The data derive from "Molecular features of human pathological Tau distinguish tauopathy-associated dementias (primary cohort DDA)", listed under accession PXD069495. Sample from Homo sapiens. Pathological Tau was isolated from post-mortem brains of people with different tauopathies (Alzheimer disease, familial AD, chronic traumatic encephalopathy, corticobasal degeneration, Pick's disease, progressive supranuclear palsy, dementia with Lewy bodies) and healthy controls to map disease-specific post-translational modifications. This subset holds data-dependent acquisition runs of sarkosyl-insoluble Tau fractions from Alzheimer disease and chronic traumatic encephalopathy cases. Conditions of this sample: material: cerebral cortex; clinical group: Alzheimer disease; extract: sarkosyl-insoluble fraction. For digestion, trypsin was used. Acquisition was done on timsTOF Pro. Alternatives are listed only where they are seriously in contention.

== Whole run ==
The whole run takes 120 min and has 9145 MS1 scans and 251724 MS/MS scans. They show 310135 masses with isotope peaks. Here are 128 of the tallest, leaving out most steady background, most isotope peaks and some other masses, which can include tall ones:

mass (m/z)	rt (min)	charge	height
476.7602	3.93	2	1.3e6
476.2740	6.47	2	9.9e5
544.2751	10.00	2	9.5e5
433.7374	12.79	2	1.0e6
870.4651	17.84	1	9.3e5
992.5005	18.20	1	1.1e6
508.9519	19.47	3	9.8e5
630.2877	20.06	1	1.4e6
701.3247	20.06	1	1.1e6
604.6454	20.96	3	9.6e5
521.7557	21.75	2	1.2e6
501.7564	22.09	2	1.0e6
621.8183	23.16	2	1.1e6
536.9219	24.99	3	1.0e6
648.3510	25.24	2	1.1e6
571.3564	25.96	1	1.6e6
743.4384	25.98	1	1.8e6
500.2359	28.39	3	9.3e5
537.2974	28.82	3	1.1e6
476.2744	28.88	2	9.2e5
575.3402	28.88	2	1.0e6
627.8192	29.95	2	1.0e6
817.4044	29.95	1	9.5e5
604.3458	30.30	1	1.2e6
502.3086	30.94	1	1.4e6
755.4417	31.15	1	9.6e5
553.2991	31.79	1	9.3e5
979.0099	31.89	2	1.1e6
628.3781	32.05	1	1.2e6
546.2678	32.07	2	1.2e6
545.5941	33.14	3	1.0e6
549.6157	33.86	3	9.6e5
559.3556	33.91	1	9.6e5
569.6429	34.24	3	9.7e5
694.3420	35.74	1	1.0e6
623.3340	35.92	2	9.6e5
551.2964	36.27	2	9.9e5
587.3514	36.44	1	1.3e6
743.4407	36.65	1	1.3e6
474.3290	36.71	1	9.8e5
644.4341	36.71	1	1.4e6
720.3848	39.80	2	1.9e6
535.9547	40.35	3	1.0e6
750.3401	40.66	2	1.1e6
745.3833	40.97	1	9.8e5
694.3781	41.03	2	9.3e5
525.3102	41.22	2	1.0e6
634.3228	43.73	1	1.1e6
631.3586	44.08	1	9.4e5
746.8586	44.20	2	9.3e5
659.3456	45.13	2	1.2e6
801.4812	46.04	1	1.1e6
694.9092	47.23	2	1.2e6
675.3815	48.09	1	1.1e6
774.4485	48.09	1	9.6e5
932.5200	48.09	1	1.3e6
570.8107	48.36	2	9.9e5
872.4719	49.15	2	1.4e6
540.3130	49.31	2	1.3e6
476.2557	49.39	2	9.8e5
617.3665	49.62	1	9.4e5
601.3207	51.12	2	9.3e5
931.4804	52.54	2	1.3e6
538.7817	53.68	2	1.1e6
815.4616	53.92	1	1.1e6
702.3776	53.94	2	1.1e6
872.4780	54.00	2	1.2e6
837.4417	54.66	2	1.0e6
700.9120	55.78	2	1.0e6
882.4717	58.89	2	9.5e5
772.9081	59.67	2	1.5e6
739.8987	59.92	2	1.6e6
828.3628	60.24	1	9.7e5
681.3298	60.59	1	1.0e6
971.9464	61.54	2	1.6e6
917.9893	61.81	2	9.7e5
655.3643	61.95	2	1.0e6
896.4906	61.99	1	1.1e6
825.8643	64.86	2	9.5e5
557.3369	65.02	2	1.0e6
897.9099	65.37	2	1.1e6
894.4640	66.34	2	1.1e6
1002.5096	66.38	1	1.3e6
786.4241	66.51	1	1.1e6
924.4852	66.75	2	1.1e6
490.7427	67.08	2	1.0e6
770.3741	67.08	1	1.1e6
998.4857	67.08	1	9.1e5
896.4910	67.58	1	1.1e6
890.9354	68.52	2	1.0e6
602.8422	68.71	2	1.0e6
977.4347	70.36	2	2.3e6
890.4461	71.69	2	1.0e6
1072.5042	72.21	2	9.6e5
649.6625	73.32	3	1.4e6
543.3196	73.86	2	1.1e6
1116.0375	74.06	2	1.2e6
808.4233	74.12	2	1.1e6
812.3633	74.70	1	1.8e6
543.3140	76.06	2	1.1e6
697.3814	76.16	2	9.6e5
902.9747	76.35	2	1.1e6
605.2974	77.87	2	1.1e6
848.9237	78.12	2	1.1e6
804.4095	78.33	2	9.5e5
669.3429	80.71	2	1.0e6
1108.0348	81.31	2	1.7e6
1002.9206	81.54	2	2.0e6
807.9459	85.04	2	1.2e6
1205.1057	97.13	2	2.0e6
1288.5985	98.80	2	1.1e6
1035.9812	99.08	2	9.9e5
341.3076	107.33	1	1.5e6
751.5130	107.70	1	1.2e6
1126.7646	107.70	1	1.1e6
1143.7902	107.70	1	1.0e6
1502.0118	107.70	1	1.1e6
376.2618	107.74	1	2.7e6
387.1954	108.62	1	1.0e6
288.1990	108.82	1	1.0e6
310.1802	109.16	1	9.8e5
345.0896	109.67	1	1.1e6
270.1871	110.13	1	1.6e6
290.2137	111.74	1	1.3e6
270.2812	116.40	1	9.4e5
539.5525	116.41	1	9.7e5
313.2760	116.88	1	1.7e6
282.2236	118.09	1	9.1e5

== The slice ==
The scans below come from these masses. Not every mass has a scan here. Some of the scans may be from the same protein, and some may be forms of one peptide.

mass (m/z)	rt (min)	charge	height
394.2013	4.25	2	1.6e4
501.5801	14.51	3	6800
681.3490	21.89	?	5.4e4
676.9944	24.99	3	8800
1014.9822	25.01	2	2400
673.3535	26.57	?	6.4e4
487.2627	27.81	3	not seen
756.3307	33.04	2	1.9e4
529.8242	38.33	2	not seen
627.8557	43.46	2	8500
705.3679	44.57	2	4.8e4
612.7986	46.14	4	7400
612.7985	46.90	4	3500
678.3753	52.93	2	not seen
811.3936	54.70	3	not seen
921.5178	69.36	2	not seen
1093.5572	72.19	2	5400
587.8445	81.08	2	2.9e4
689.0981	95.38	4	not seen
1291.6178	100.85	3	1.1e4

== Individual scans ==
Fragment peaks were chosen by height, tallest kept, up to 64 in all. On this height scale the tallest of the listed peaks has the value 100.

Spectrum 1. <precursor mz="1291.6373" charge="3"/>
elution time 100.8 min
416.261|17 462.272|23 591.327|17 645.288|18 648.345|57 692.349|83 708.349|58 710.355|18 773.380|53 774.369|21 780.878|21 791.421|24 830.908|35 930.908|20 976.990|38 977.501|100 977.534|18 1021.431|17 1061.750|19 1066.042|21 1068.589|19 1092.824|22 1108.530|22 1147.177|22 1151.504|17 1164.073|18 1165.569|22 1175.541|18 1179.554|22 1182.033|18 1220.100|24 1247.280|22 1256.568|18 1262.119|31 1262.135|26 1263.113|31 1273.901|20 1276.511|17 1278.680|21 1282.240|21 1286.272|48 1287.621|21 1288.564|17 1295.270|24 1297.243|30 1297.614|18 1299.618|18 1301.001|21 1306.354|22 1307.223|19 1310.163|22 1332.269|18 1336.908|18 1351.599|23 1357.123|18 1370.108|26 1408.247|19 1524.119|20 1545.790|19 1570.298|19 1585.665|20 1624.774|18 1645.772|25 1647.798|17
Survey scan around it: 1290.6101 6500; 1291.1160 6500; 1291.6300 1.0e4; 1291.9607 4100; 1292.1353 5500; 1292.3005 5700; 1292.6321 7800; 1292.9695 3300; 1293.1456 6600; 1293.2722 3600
Likeliest peptide: SNGLGPVMSGNTAYPVISC[Propionamide]PPLTPDWGVQDVWSSLR at M+1 (prob. 20%) / SNGLGPVMSGNTAYPVISC[Propionamide]PPLTPDWGVQ[Deamidated]DVWSSLR (prob. 15%) / SNGLGPVMSGNTAYPVISC[Propionamide]PPLTPDWGVQDVWSSLR[Deamidated] (prob. 10%)
Matched peaks, taking the likeliest candidate:
* 462.272 = y4
* 648.345 = y5
* 1645.772 = y14
* 976.990 = y17++
* 1164.073 = y20++
* 1262.135 = y22++

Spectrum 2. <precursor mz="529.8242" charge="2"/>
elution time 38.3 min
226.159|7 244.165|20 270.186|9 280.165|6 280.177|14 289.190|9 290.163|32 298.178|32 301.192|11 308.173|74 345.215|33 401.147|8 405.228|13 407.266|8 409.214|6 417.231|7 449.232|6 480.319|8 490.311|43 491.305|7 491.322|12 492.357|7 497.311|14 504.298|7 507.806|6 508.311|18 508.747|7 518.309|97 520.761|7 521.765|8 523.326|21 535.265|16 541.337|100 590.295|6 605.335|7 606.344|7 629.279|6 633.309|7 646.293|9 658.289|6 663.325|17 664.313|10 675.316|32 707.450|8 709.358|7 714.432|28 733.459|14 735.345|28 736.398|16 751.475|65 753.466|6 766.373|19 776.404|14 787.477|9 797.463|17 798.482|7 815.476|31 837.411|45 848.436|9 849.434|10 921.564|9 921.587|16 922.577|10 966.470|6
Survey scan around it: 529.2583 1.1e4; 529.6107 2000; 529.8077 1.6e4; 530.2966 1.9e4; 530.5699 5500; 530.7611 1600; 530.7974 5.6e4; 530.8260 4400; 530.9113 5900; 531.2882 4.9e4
Likeliest peptide: HGIPIPVTPK (prob. 99%)
Matched peaks:
* 244.165 = y2
* 345.215 = y3
* 541.337 = y5
* 751.475 = y7
* 921.587 = y9
* 308.173 = b3
* 405.228 = b4
* 518.309 = b5
* 714.432 = b7
* 815.476 = b8
* 523.326 = y5-H2O
* 733.459 = y7-H2O
* 290.163 = b3-H2O
* 797.463 = b8-H2O
* 280.177 = a3
* 280.165 = int(PVT-H2O)
* 298.178 = int(PVT)
* 407.266 = int(PIPV)

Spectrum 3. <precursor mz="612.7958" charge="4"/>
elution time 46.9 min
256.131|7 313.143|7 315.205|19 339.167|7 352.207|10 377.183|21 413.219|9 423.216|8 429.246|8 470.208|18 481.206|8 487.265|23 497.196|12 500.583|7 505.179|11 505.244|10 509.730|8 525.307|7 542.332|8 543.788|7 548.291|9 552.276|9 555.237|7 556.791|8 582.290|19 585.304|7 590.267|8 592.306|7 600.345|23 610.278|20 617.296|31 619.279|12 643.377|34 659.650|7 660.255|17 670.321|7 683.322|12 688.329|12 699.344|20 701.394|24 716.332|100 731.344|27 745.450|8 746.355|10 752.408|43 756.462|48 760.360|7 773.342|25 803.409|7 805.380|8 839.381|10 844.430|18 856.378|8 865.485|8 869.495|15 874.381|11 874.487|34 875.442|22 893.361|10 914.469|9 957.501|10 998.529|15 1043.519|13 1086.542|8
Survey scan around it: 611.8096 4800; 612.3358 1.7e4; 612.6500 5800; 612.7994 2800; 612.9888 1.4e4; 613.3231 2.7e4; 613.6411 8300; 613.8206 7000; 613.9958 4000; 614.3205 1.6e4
Likeliest peptide: IC[Propionamide]ANHYITPMM[Oxidation]ELKPNAGSDR (prob. 85%) / IC[Propionamide]ANHYITPM[Oxidation]MELKPNAGSDR (prob. 10%)
Matched peaks, taking the likeliest candidate:
* 377.183 = y3
* 505.244 = y5
* 619.279 = y6
* 716.332 = y7
* 844.430 = y8
* 957.501 = y9
* 1086.542 = y10
* 543.788 = y10++
* 617.296 = y11++
* 731.344 = y13++
* 610.278 = b5
* 773.342 = b6
* 585.304 = y11-CH4SO++
* 699.344 = y13-CH4SO++
* 497.196 = int(C[Propionamide]ANH)
* 505.179 = int(PMM[Oxidation]E)
* 746.355 = int(PMM[Oxidation]ELK)

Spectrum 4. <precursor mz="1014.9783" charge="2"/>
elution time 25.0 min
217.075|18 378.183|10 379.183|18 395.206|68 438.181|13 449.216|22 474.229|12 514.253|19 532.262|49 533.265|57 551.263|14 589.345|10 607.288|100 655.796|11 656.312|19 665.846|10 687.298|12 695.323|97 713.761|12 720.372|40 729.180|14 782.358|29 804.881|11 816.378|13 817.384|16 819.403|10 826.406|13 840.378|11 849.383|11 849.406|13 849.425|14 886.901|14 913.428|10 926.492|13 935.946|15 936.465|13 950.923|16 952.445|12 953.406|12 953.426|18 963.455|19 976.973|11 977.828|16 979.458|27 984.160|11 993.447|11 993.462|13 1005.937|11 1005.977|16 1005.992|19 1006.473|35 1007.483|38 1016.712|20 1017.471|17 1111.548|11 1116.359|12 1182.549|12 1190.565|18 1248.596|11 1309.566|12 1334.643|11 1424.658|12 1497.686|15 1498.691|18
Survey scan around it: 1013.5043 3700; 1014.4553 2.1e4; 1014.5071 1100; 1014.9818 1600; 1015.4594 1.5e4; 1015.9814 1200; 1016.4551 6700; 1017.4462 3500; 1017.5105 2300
Likeliest peptide: TGVHHYSGNNIELGTAC[Propionamide]GK (prob. 99%)
Matched peaks:
* 378.183 = y3
* 449.216 = y4
* 607.288 = y6
* 720.372 = y7
* 849.406 = y8
* 1190.565 = y11
* 1334.643 = y13
* 1497.686 = y14
* 935.946 = y17++
* 395.206 = b4
* 532.262 = b5
* 695.323 = b6
* 782.358 = b7
* 953.426 = b9
* 826.406 = b16++
* 913.428 = b17++
* 514.253 = b5-H2O
* 817.384 = b16-H2O++
* 1005.977 = precursor-H2O++
* 1006.473 = precursor-NH3++
* 1498.691 = y14 M+1

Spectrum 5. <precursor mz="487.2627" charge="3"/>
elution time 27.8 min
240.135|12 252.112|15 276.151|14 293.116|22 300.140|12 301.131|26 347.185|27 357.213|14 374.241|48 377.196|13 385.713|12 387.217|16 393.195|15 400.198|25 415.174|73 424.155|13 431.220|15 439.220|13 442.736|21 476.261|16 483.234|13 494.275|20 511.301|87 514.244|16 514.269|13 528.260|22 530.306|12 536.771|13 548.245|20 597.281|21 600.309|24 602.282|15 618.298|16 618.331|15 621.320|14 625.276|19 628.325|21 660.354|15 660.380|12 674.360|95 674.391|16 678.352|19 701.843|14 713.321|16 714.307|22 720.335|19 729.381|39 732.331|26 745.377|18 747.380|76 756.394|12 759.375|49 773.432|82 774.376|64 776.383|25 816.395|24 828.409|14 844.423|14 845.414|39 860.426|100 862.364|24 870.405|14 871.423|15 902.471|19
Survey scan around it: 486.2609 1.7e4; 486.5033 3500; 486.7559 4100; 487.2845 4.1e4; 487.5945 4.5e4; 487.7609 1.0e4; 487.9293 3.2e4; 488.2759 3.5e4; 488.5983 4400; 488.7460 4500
Likeliest peptide: unknown

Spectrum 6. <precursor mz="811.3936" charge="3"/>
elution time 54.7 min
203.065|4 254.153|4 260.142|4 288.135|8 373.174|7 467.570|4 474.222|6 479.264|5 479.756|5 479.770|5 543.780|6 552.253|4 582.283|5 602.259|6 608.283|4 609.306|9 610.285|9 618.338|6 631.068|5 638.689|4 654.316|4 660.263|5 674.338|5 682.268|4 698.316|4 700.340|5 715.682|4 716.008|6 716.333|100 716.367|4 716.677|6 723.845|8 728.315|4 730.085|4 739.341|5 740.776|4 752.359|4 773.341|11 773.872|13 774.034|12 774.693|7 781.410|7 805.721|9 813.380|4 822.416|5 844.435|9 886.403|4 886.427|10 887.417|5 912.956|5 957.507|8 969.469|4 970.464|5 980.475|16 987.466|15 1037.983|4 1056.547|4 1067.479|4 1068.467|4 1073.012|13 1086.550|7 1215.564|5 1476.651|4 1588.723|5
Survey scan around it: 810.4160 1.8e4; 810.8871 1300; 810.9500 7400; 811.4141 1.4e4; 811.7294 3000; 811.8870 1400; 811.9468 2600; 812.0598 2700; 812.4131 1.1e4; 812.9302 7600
Against scan 3, this peptide measures about 16.00 Da lighter. The peaks in common include scan 3's b5, b6, y7, y8, y9, y10 and y10++. Moved by the same mass, divided by the ion's charge: that scan's y11++ to 609.306.
Likeliest peptide: IC[Propionamide]ANHYITPMMELKPNAGSDR (prob. 99%)
Matched peaks:
* 716.333 = y7
* 844.435 = y8
* 957.507 = y9
* 479.264 = y9++
* 1086.550 = y10
* 543.780 = y10++
* 609.306 = y11++
* 773.872 = y14++
* 980.475 = y17++
* 1073.012 = y19++
* 715.682 = y19+++
* 288.135 = b2
* 610.285 = b5
* 773.341 = b6
* 886.427 = b7
* 987.466 = b8
* 1215.564 = b10
* 608.283 = b10++
* 1588.723 = b13
* 602.259 = y6-NH3
* 698.316 = y7-H2O
* 969.469 = b8-H2O
* 970.464 = b8-NH3
* 1067.479 = b9-NH3
* 260.142 = a2
* 582.283 = a5
* 805.721 = precursor-NH3+++
* 203.065 = int(SD)
* 479.770 = y9++ M+1

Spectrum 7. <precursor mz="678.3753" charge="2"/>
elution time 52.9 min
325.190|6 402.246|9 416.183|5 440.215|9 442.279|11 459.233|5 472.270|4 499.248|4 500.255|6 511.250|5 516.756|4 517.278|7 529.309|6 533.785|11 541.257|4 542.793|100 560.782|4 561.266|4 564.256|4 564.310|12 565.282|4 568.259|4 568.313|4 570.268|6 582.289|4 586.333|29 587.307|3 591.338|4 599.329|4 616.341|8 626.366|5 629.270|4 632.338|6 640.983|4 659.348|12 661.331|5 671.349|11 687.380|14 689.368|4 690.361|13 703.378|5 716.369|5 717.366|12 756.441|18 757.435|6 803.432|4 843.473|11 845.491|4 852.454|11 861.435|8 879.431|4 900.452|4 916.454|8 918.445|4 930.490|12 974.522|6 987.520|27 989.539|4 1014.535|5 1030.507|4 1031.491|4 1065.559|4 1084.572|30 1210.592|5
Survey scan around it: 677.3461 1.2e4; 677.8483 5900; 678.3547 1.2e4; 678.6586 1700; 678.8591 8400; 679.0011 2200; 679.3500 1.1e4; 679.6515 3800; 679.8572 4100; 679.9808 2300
Likeliest peptide: TGIPGSSGLGSPLGR (prob. 99%)
Matched peaks:
* 442.279 = y4
* 529.309 = y5
* 586.333 = y6
* 756.441 = y8
* 843.473 = y9
* 930.490 = y10
* 987.520 = y11
* 1084.572 = y12
* 542.793 = y12++
* 599.329 = y13++
* 568.313 = y6-H2O
* 533.785 = y12-H2O++
* 582.289 = b7-H2O
* 325.190 = int(GIPG)

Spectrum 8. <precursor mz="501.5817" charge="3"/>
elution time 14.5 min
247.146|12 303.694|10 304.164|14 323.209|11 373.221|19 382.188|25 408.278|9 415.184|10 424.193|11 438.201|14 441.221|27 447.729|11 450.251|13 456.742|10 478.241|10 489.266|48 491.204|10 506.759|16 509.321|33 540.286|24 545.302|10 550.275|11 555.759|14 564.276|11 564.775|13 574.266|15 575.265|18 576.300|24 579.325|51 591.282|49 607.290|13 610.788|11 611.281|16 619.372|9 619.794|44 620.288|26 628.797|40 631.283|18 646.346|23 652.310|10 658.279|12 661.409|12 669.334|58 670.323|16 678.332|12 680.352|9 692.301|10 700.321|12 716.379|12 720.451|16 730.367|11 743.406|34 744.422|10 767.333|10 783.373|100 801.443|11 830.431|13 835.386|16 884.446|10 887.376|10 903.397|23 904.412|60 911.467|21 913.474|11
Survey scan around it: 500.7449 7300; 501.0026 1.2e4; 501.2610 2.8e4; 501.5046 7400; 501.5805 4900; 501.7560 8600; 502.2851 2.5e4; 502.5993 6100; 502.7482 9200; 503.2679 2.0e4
Likeliest peptide: FVEDTKNEVHER (prob. 99%)
Matched peaks:
* 304.164 = y2
* 441.221 = y3
* 540.286 = y4
* 669.334 = y5
* 783.373 = y6
* 911.467 = y7
* 506.759 = y8++
* 564.276 = y9++
* 628.797 = y10++
* 678.332 = y11++
* 247.146 = b2
* 424.193 = y3-NH3
* 652.310 = y5-NH3
* 447.729 = y7-NH3++
* 555.759 = y9-NH3++
* 619.794 = y10-H2O++
* 620.288 = y10-NH3++
* 591.282 = b10-H2O++
* 564.775 = y9++ M+1

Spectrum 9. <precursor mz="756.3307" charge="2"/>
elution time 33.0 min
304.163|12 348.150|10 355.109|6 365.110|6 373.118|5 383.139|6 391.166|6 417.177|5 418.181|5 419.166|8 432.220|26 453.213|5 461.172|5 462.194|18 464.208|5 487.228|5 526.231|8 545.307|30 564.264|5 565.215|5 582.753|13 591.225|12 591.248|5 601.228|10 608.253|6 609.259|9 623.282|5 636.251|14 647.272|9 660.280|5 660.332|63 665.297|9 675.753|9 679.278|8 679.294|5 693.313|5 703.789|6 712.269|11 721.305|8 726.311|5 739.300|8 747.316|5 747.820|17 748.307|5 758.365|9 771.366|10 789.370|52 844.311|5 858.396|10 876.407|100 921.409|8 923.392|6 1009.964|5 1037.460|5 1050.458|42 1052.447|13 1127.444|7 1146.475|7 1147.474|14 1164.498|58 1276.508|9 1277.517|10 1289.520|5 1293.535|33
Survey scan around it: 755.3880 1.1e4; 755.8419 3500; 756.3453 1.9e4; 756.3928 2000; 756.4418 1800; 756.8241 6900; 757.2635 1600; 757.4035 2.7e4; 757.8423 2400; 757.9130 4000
Likeliest peptide: AFENC[Propionamide]SEDLQER (prob. 99%)
Matched peaks:
* 304.163 = y2
* 432.220 = y3
* 545.307 = y4
* 660.332 = y5
* 789.370 = y6
* 876.407 = y7
* 1050.458 = y8
* 1164.498 = y9
* 582.753 = y9++
* 1293.535 = y10
* 647.272 = y10++
* 348.150 = b3
* 462.194 = b4
* 636.251 = b5
* 771.366 = y6-H2O
* 858.396 = y7-H2O
* 1146.475 = y9-H2O
* 1147.474 = y9-NH3
* 1276.508 = y10-NH3
* 608.253 = a5
* 747.316 = precursor-H2O++
* 747.820 = precursor-NH3++
* 1277.517 = y10-NH3 M+1

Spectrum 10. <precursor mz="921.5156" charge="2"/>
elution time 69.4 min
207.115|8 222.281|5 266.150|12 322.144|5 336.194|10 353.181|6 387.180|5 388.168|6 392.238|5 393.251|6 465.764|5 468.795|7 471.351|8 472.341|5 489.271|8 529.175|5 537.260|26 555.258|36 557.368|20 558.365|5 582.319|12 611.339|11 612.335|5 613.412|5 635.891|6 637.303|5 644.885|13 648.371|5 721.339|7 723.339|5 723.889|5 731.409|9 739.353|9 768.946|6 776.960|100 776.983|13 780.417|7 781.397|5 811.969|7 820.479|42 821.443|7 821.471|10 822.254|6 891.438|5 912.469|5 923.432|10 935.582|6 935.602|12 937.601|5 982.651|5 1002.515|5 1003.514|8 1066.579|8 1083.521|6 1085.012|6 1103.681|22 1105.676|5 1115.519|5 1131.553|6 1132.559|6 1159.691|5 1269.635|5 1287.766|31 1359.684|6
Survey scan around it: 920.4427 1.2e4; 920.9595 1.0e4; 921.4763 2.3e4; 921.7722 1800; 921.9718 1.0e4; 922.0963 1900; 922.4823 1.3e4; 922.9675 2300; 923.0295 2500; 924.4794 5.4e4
Likeliest peptide: MASPPAPSPAPPAISPIIK (prob. 90%)
Matched peaks:
* 557.368 = y5
* 935.602 = y9
* 1103.681 = y11
* 1287.766 = y13
* 776.960 = y16++
* 820.479 = y17++
* 555.258 = b6
* 739.353 = b8
* 811.969 = y17-NH3++
* 721.339 = b8-H2O
* 1083.521 = b12-H2O
* 266.150 = int(PPA)
* 353.181 = int(ASPP)

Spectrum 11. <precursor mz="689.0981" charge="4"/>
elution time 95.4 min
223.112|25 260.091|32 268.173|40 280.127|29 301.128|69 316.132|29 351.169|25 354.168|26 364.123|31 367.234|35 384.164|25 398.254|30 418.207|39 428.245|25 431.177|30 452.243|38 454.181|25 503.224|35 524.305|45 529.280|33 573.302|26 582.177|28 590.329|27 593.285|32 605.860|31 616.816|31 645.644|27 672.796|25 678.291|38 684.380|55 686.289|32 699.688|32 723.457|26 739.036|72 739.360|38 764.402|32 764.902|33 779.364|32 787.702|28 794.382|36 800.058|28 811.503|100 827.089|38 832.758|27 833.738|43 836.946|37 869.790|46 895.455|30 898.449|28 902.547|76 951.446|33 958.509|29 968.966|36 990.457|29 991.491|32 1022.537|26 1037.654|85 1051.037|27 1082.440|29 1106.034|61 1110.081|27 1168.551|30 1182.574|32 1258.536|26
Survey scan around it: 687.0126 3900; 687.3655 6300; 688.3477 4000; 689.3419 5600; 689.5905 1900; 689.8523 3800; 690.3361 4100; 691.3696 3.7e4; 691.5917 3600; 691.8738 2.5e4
Likeliest peptide: AWVWNTHADFADEC[Propionamide]PKPELLAIR (prob. 90%)
Matched peaks:
* 811.503 = y7
* 605.860 = y10++
* 836.946 = y14++
* 699.688 = y18+++
* 1106.034 = y19++
* 832.758 = y21+++

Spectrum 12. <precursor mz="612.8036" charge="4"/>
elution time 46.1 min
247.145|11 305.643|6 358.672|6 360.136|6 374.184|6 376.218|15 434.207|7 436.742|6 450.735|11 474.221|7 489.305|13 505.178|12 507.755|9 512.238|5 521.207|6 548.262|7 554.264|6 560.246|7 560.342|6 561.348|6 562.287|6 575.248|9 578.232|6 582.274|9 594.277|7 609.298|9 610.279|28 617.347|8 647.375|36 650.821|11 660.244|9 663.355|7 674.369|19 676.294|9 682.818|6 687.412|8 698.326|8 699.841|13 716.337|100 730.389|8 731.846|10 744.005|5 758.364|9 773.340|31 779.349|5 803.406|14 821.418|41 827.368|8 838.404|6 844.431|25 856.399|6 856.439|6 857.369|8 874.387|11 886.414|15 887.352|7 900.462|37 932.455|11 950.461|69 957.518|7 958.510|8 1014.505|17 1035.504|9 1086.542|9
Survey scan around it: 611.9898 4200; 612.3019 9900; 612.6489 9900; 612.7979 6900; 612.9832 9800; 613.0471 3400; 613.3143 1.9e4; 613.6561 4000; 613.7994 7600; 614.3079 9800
Same precursor as scan 3. A modification may sit on another residue here, which would move the fragments between the two sites. Shared peaks include that scan's b5, b6, y7, y8, y9 and y10.
Likeliest peptide: IC[Propionamide]ANHYITPM[Oxidation]MELKPNAGSDR (prob. 70%) / IC[Propionamide]ANHYITPMM[Oxidation]ELKPNAGSDR (prob. 20%)
Matched peaks, taking the likeliest candidate:
* 434.207 = y4
* 716.337 = y7
* 358.672 = y7++
* 844.431 = y8
* 957.518 = y9
* 1086.542 = y10
* 609.298 = y11++
* 682.818 = y12++
* 838.404 = y15++
* 610.279 = b5
* 305.643 = b5++
* 773.340 = b6
* 886.414 = b7
* 698.326 = y7-H2O
* 650.821 = y12-CH4SO++
* 360.136 = int(C[Propionamide]AN)
* 505.178 = int(PM[Oxidation]ME)

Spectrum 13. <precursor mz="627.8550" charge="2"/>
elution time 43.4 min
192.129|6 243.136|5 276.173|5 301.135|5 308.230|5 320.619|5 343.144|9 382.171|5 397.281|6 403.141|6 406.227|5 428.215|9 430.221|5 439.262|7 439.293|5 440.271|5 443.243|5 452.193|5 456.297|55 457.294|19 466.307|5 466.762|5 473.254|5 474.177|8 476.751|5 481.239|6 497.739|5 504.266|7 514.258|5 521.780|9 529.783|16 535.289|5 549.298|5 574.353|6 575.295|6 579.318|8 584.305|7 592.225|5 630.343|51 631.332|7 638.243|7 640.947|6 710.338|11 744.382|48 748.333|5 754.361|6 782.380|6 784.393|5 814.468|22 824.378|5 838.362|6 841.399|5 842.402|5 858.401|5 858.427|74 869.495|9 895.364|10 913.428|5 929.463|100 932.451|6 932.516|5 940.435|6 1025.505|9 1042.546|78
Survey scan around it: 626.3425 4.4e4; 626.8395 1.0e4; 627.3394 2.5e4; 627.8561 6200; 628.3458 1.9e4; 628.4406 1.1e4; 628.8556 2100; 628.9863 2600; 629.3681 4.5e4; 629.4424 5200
Likeliest peptide: VILANNC[Propionamide]PALR (prob. 99%)
Matched peaks:
* 456.297 = y4
* 630.343 = y5
* 744.382 = y6
* 858.427 = y7
* 929.463 = y8
* 1042.546 = y9
* 521.780 = y9++
* 397.281 = b4
* 841.399 = y7-NH3
* 308.230 = b3-H2O
* 782.380 = b7-NH3
* 343.144 = int(C[Propionamide]PA)
* 403.141 = int(NNC[Propionamide])
* 474.177 = int(ANNC[Propionamide])
* 842.402 = y7-NH3 M+1

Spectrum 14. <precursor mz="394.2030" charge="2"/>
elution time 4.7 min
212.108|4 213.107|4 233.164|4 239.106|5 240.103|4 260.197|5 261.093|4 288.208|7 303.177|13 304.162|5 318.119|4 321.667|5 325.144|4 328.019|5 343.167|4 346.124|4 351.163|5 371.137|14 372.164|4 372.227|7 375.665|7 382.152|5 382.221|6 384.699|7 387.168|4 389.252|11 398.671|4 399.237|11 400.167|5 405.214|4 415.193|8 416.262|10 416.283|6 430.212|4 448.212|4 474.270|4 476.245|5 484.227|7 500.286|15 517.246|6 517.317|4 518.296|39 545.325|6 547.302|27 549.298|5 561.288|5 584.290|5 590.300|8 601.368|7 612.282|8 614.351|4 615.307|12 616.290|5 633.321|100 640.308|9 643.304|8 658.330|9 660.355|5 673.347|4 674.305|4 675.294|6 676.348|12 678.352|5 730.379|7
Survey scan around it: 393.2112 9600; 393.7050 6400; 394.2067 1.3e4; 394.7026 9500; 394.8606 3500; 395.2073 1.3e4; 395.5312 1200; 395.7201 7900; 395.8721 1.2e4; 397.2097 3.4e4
Likeliest peptide: GPDETLR (prob. 90%)
Matched peaks:
* 288.208 = y2
* 389.252 = y3
* 518.296 = y4
* 633.321 = y5
* 730.379 = y6
* 372.227 = y3-NH3
* 500.286 = y4-H2O
* 615.307 = y5-H2O
* 616.290 = y5-NH3
* 346.124 = int(DET)

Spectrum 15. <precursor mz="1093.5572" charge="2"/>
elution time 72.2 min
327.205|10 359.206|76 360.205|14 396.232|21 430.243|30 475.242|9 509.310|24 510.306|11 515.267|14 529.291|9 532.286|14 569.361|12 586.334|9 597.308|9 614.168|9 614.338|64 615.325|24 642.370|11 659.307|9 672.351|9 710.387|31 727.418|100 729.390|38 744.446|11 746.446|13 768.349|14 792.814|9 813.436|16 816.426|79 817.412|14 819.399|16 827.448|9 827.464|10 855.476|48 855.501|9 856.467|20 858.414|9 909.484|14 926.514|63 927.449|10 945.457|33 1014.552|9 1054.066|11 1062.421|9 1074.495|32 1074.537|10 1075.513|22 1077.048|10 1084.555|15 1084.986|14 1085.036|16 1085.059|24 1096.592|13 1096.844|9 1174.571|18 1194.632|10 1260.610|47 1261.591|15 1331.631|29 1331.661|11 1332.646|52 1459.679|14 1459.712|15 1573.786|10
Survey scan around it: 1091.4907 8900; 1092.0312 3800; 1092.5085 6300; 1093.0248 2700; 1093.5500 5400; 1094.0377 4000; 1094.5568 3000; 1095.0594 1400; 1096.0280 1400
Likeliest peptide: VNLC[Propionamide]LLQASVEESPTTAPSR (prob. 99%)
Matched peaks:
* 359.206 = y3
* 430.243 = y4
* 729.390 = y7
* 816.426 = y8
* 945.457 = y9
* 1074.495 = y10
* 1260.610 = y12
* 1331.631 = y13
* 1459.712 = y14
* 327.205 = b3
* 614.338 = b5
* 727.418 = b6
* 855.476 = b7
* 926.514 = b8
* 927.449 = y9-H2O
* 597.308 = b5-NH3
* 710.387 = b6-NH3
* 909.484 = b8-NH3
* 1084.555 = precursor-H2O++
* 1085.036 = precursor-NH3++
* 515.267 = int(NLC[Propionamide]L)
* 1085.059 = precursor-H2O++ M+1

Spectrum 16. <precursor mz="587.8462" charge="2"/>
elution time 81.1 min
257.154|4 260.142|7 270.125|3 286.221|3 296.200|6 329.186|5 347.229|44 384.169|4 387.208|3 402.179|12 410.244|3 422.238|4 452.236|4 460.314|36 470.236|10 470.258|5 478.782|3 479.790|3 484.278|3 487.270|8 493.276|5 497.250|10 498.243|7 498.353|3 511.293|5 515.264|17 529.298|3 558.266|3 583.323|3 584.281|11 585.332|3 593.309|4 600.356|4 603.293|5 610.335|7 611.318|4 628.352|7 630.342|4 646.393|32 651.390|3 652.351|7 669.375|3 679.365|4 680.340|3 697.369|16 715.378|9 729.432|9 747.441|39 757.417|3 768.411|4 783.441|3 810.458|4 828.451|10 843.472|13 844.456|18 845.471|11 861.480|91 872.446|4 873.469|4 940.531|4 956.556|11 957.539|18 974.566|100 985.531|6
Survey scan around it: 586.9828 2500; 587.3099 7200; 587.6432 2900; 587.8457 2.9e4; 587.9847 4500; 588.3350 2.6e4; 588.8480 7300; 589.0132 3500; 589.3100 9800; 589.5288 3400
Likeliest peptide: SILNTWISLK (prob. 99%)
Matched peaks:
* 347.229 = y3
* 460.314 = y4
* 646.393 = y5
* 747.441 = y6
* 861.480 = y7
* 974.566 = y8
* 529.298 = b5
* 715.378 = b6
* 729.432 = y6-H2O
* 843.472 = y7-H2O
* 844.456 = y7-NH3
* 422.238 = y7-H2O++
* 956.556 = y8-H2O
* 957.539 = y8-NH3
* 478.782 = y8-H2O++
* 296.200 = b3-H2O
* 410.244 = b4-H2O
* 511.293 = b5-H2O
* 697.369 = b6-H2O
* 810.458 = b7-H2O
* 384.169 = int(NTW-H2O)
* 402.179 = int(NTW)
* 515.264 = int(LNTW)

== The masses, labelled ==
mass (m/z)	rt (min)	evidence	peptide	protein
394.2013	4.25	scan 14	GPDETLR	PAICS
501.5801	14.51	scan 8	FVEDTKNEVHER	CBR3
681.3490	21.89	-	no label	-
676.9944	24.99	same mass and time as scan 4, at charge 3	TGVHHYSGNNIELGTAC[Propionamide]GK	RPL30
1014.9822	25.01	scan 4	TGVHHYSGNNIELGTAC[Propionamide]GK	RPL30
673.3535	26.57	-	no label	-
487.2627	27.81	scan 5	no label	-
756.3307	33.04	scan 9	AFENC[Propionamide]SEDLQER	CBR3
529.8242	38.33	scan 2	HGIPIPVTPK	ASS1
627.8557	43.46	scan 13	VILANNC[Propionamide]PALR	RPL30
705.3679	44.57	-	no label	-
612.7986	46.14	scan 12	IC[Propionamide]ANHYITPM[Oxidation]MELKPNAGSDR (site uncertain)	RANBP1
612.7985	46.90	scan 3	IC[Propionamide]ANHYITPMM[Oxidation]ELKPNAGSDR (site uncertain)	RANBP1
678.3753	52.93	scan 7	TGIPGSSGLGSPLGR	BLTP1
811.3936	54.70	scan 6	IC[Propionamide]ANHYITPMMELKPNAGSDR	RANBP1
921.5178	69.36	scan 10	MASPPAPSPAPPAISPIIK	CDC42EP1
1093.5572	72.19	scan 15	VNLC[Propionamide]LLQASVEESPTTAPSR	BLTP1
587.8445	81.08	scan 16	SILNTWISLK	PAICS
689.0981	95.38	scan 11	AWVWNTHADFADEC[Propionamide]PKPELLAIR	RANBP1
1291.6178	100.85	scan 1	SNGLGPVMSGNTAYPVISC[Propionamide]PPLTPDWGVQDVWSSLR at M+1 (only a guess)	PAICS, if the peptide is right

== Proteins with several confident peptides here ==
- Scans 3, 6, 11 and 12: 2 peptides of Ran-specific GTPase-activating protein (RANBP1, P43487). These scans cover residues 98-141 of its 201 residues.
- Scans 4 and 13: 2 peptides of Large ribosomal subunit protein eL30 (RPL30, P62888). These scans cover residues 46-56 and 69-87 of its 115 residues.
- Scans 7 and 15: 2 peptides of Bridge-like lipid transfer protein family member 1 (BLTP1, Q2LD37). These scans cover residues 1729-1748 and 4114-4128 of its 5005 residues.
- Scans 8 and 9: 2 peptides of Carbonyl reductase [NADPH] 3 (CBR3, O75828). These scans cover residues 146-157 and 175-186 of its 277 residues.
- Scans 14 and 16: 2 peptides of Bifunctional phosphoribosylaminoimidazole carboxylase/phosphoribosylaminoimidazole succinocarboxamide synthetase (PAICS, P22234). These scans cover residues 305-311 and 405-414 of its 425 residues. Scan 1 may belong here too.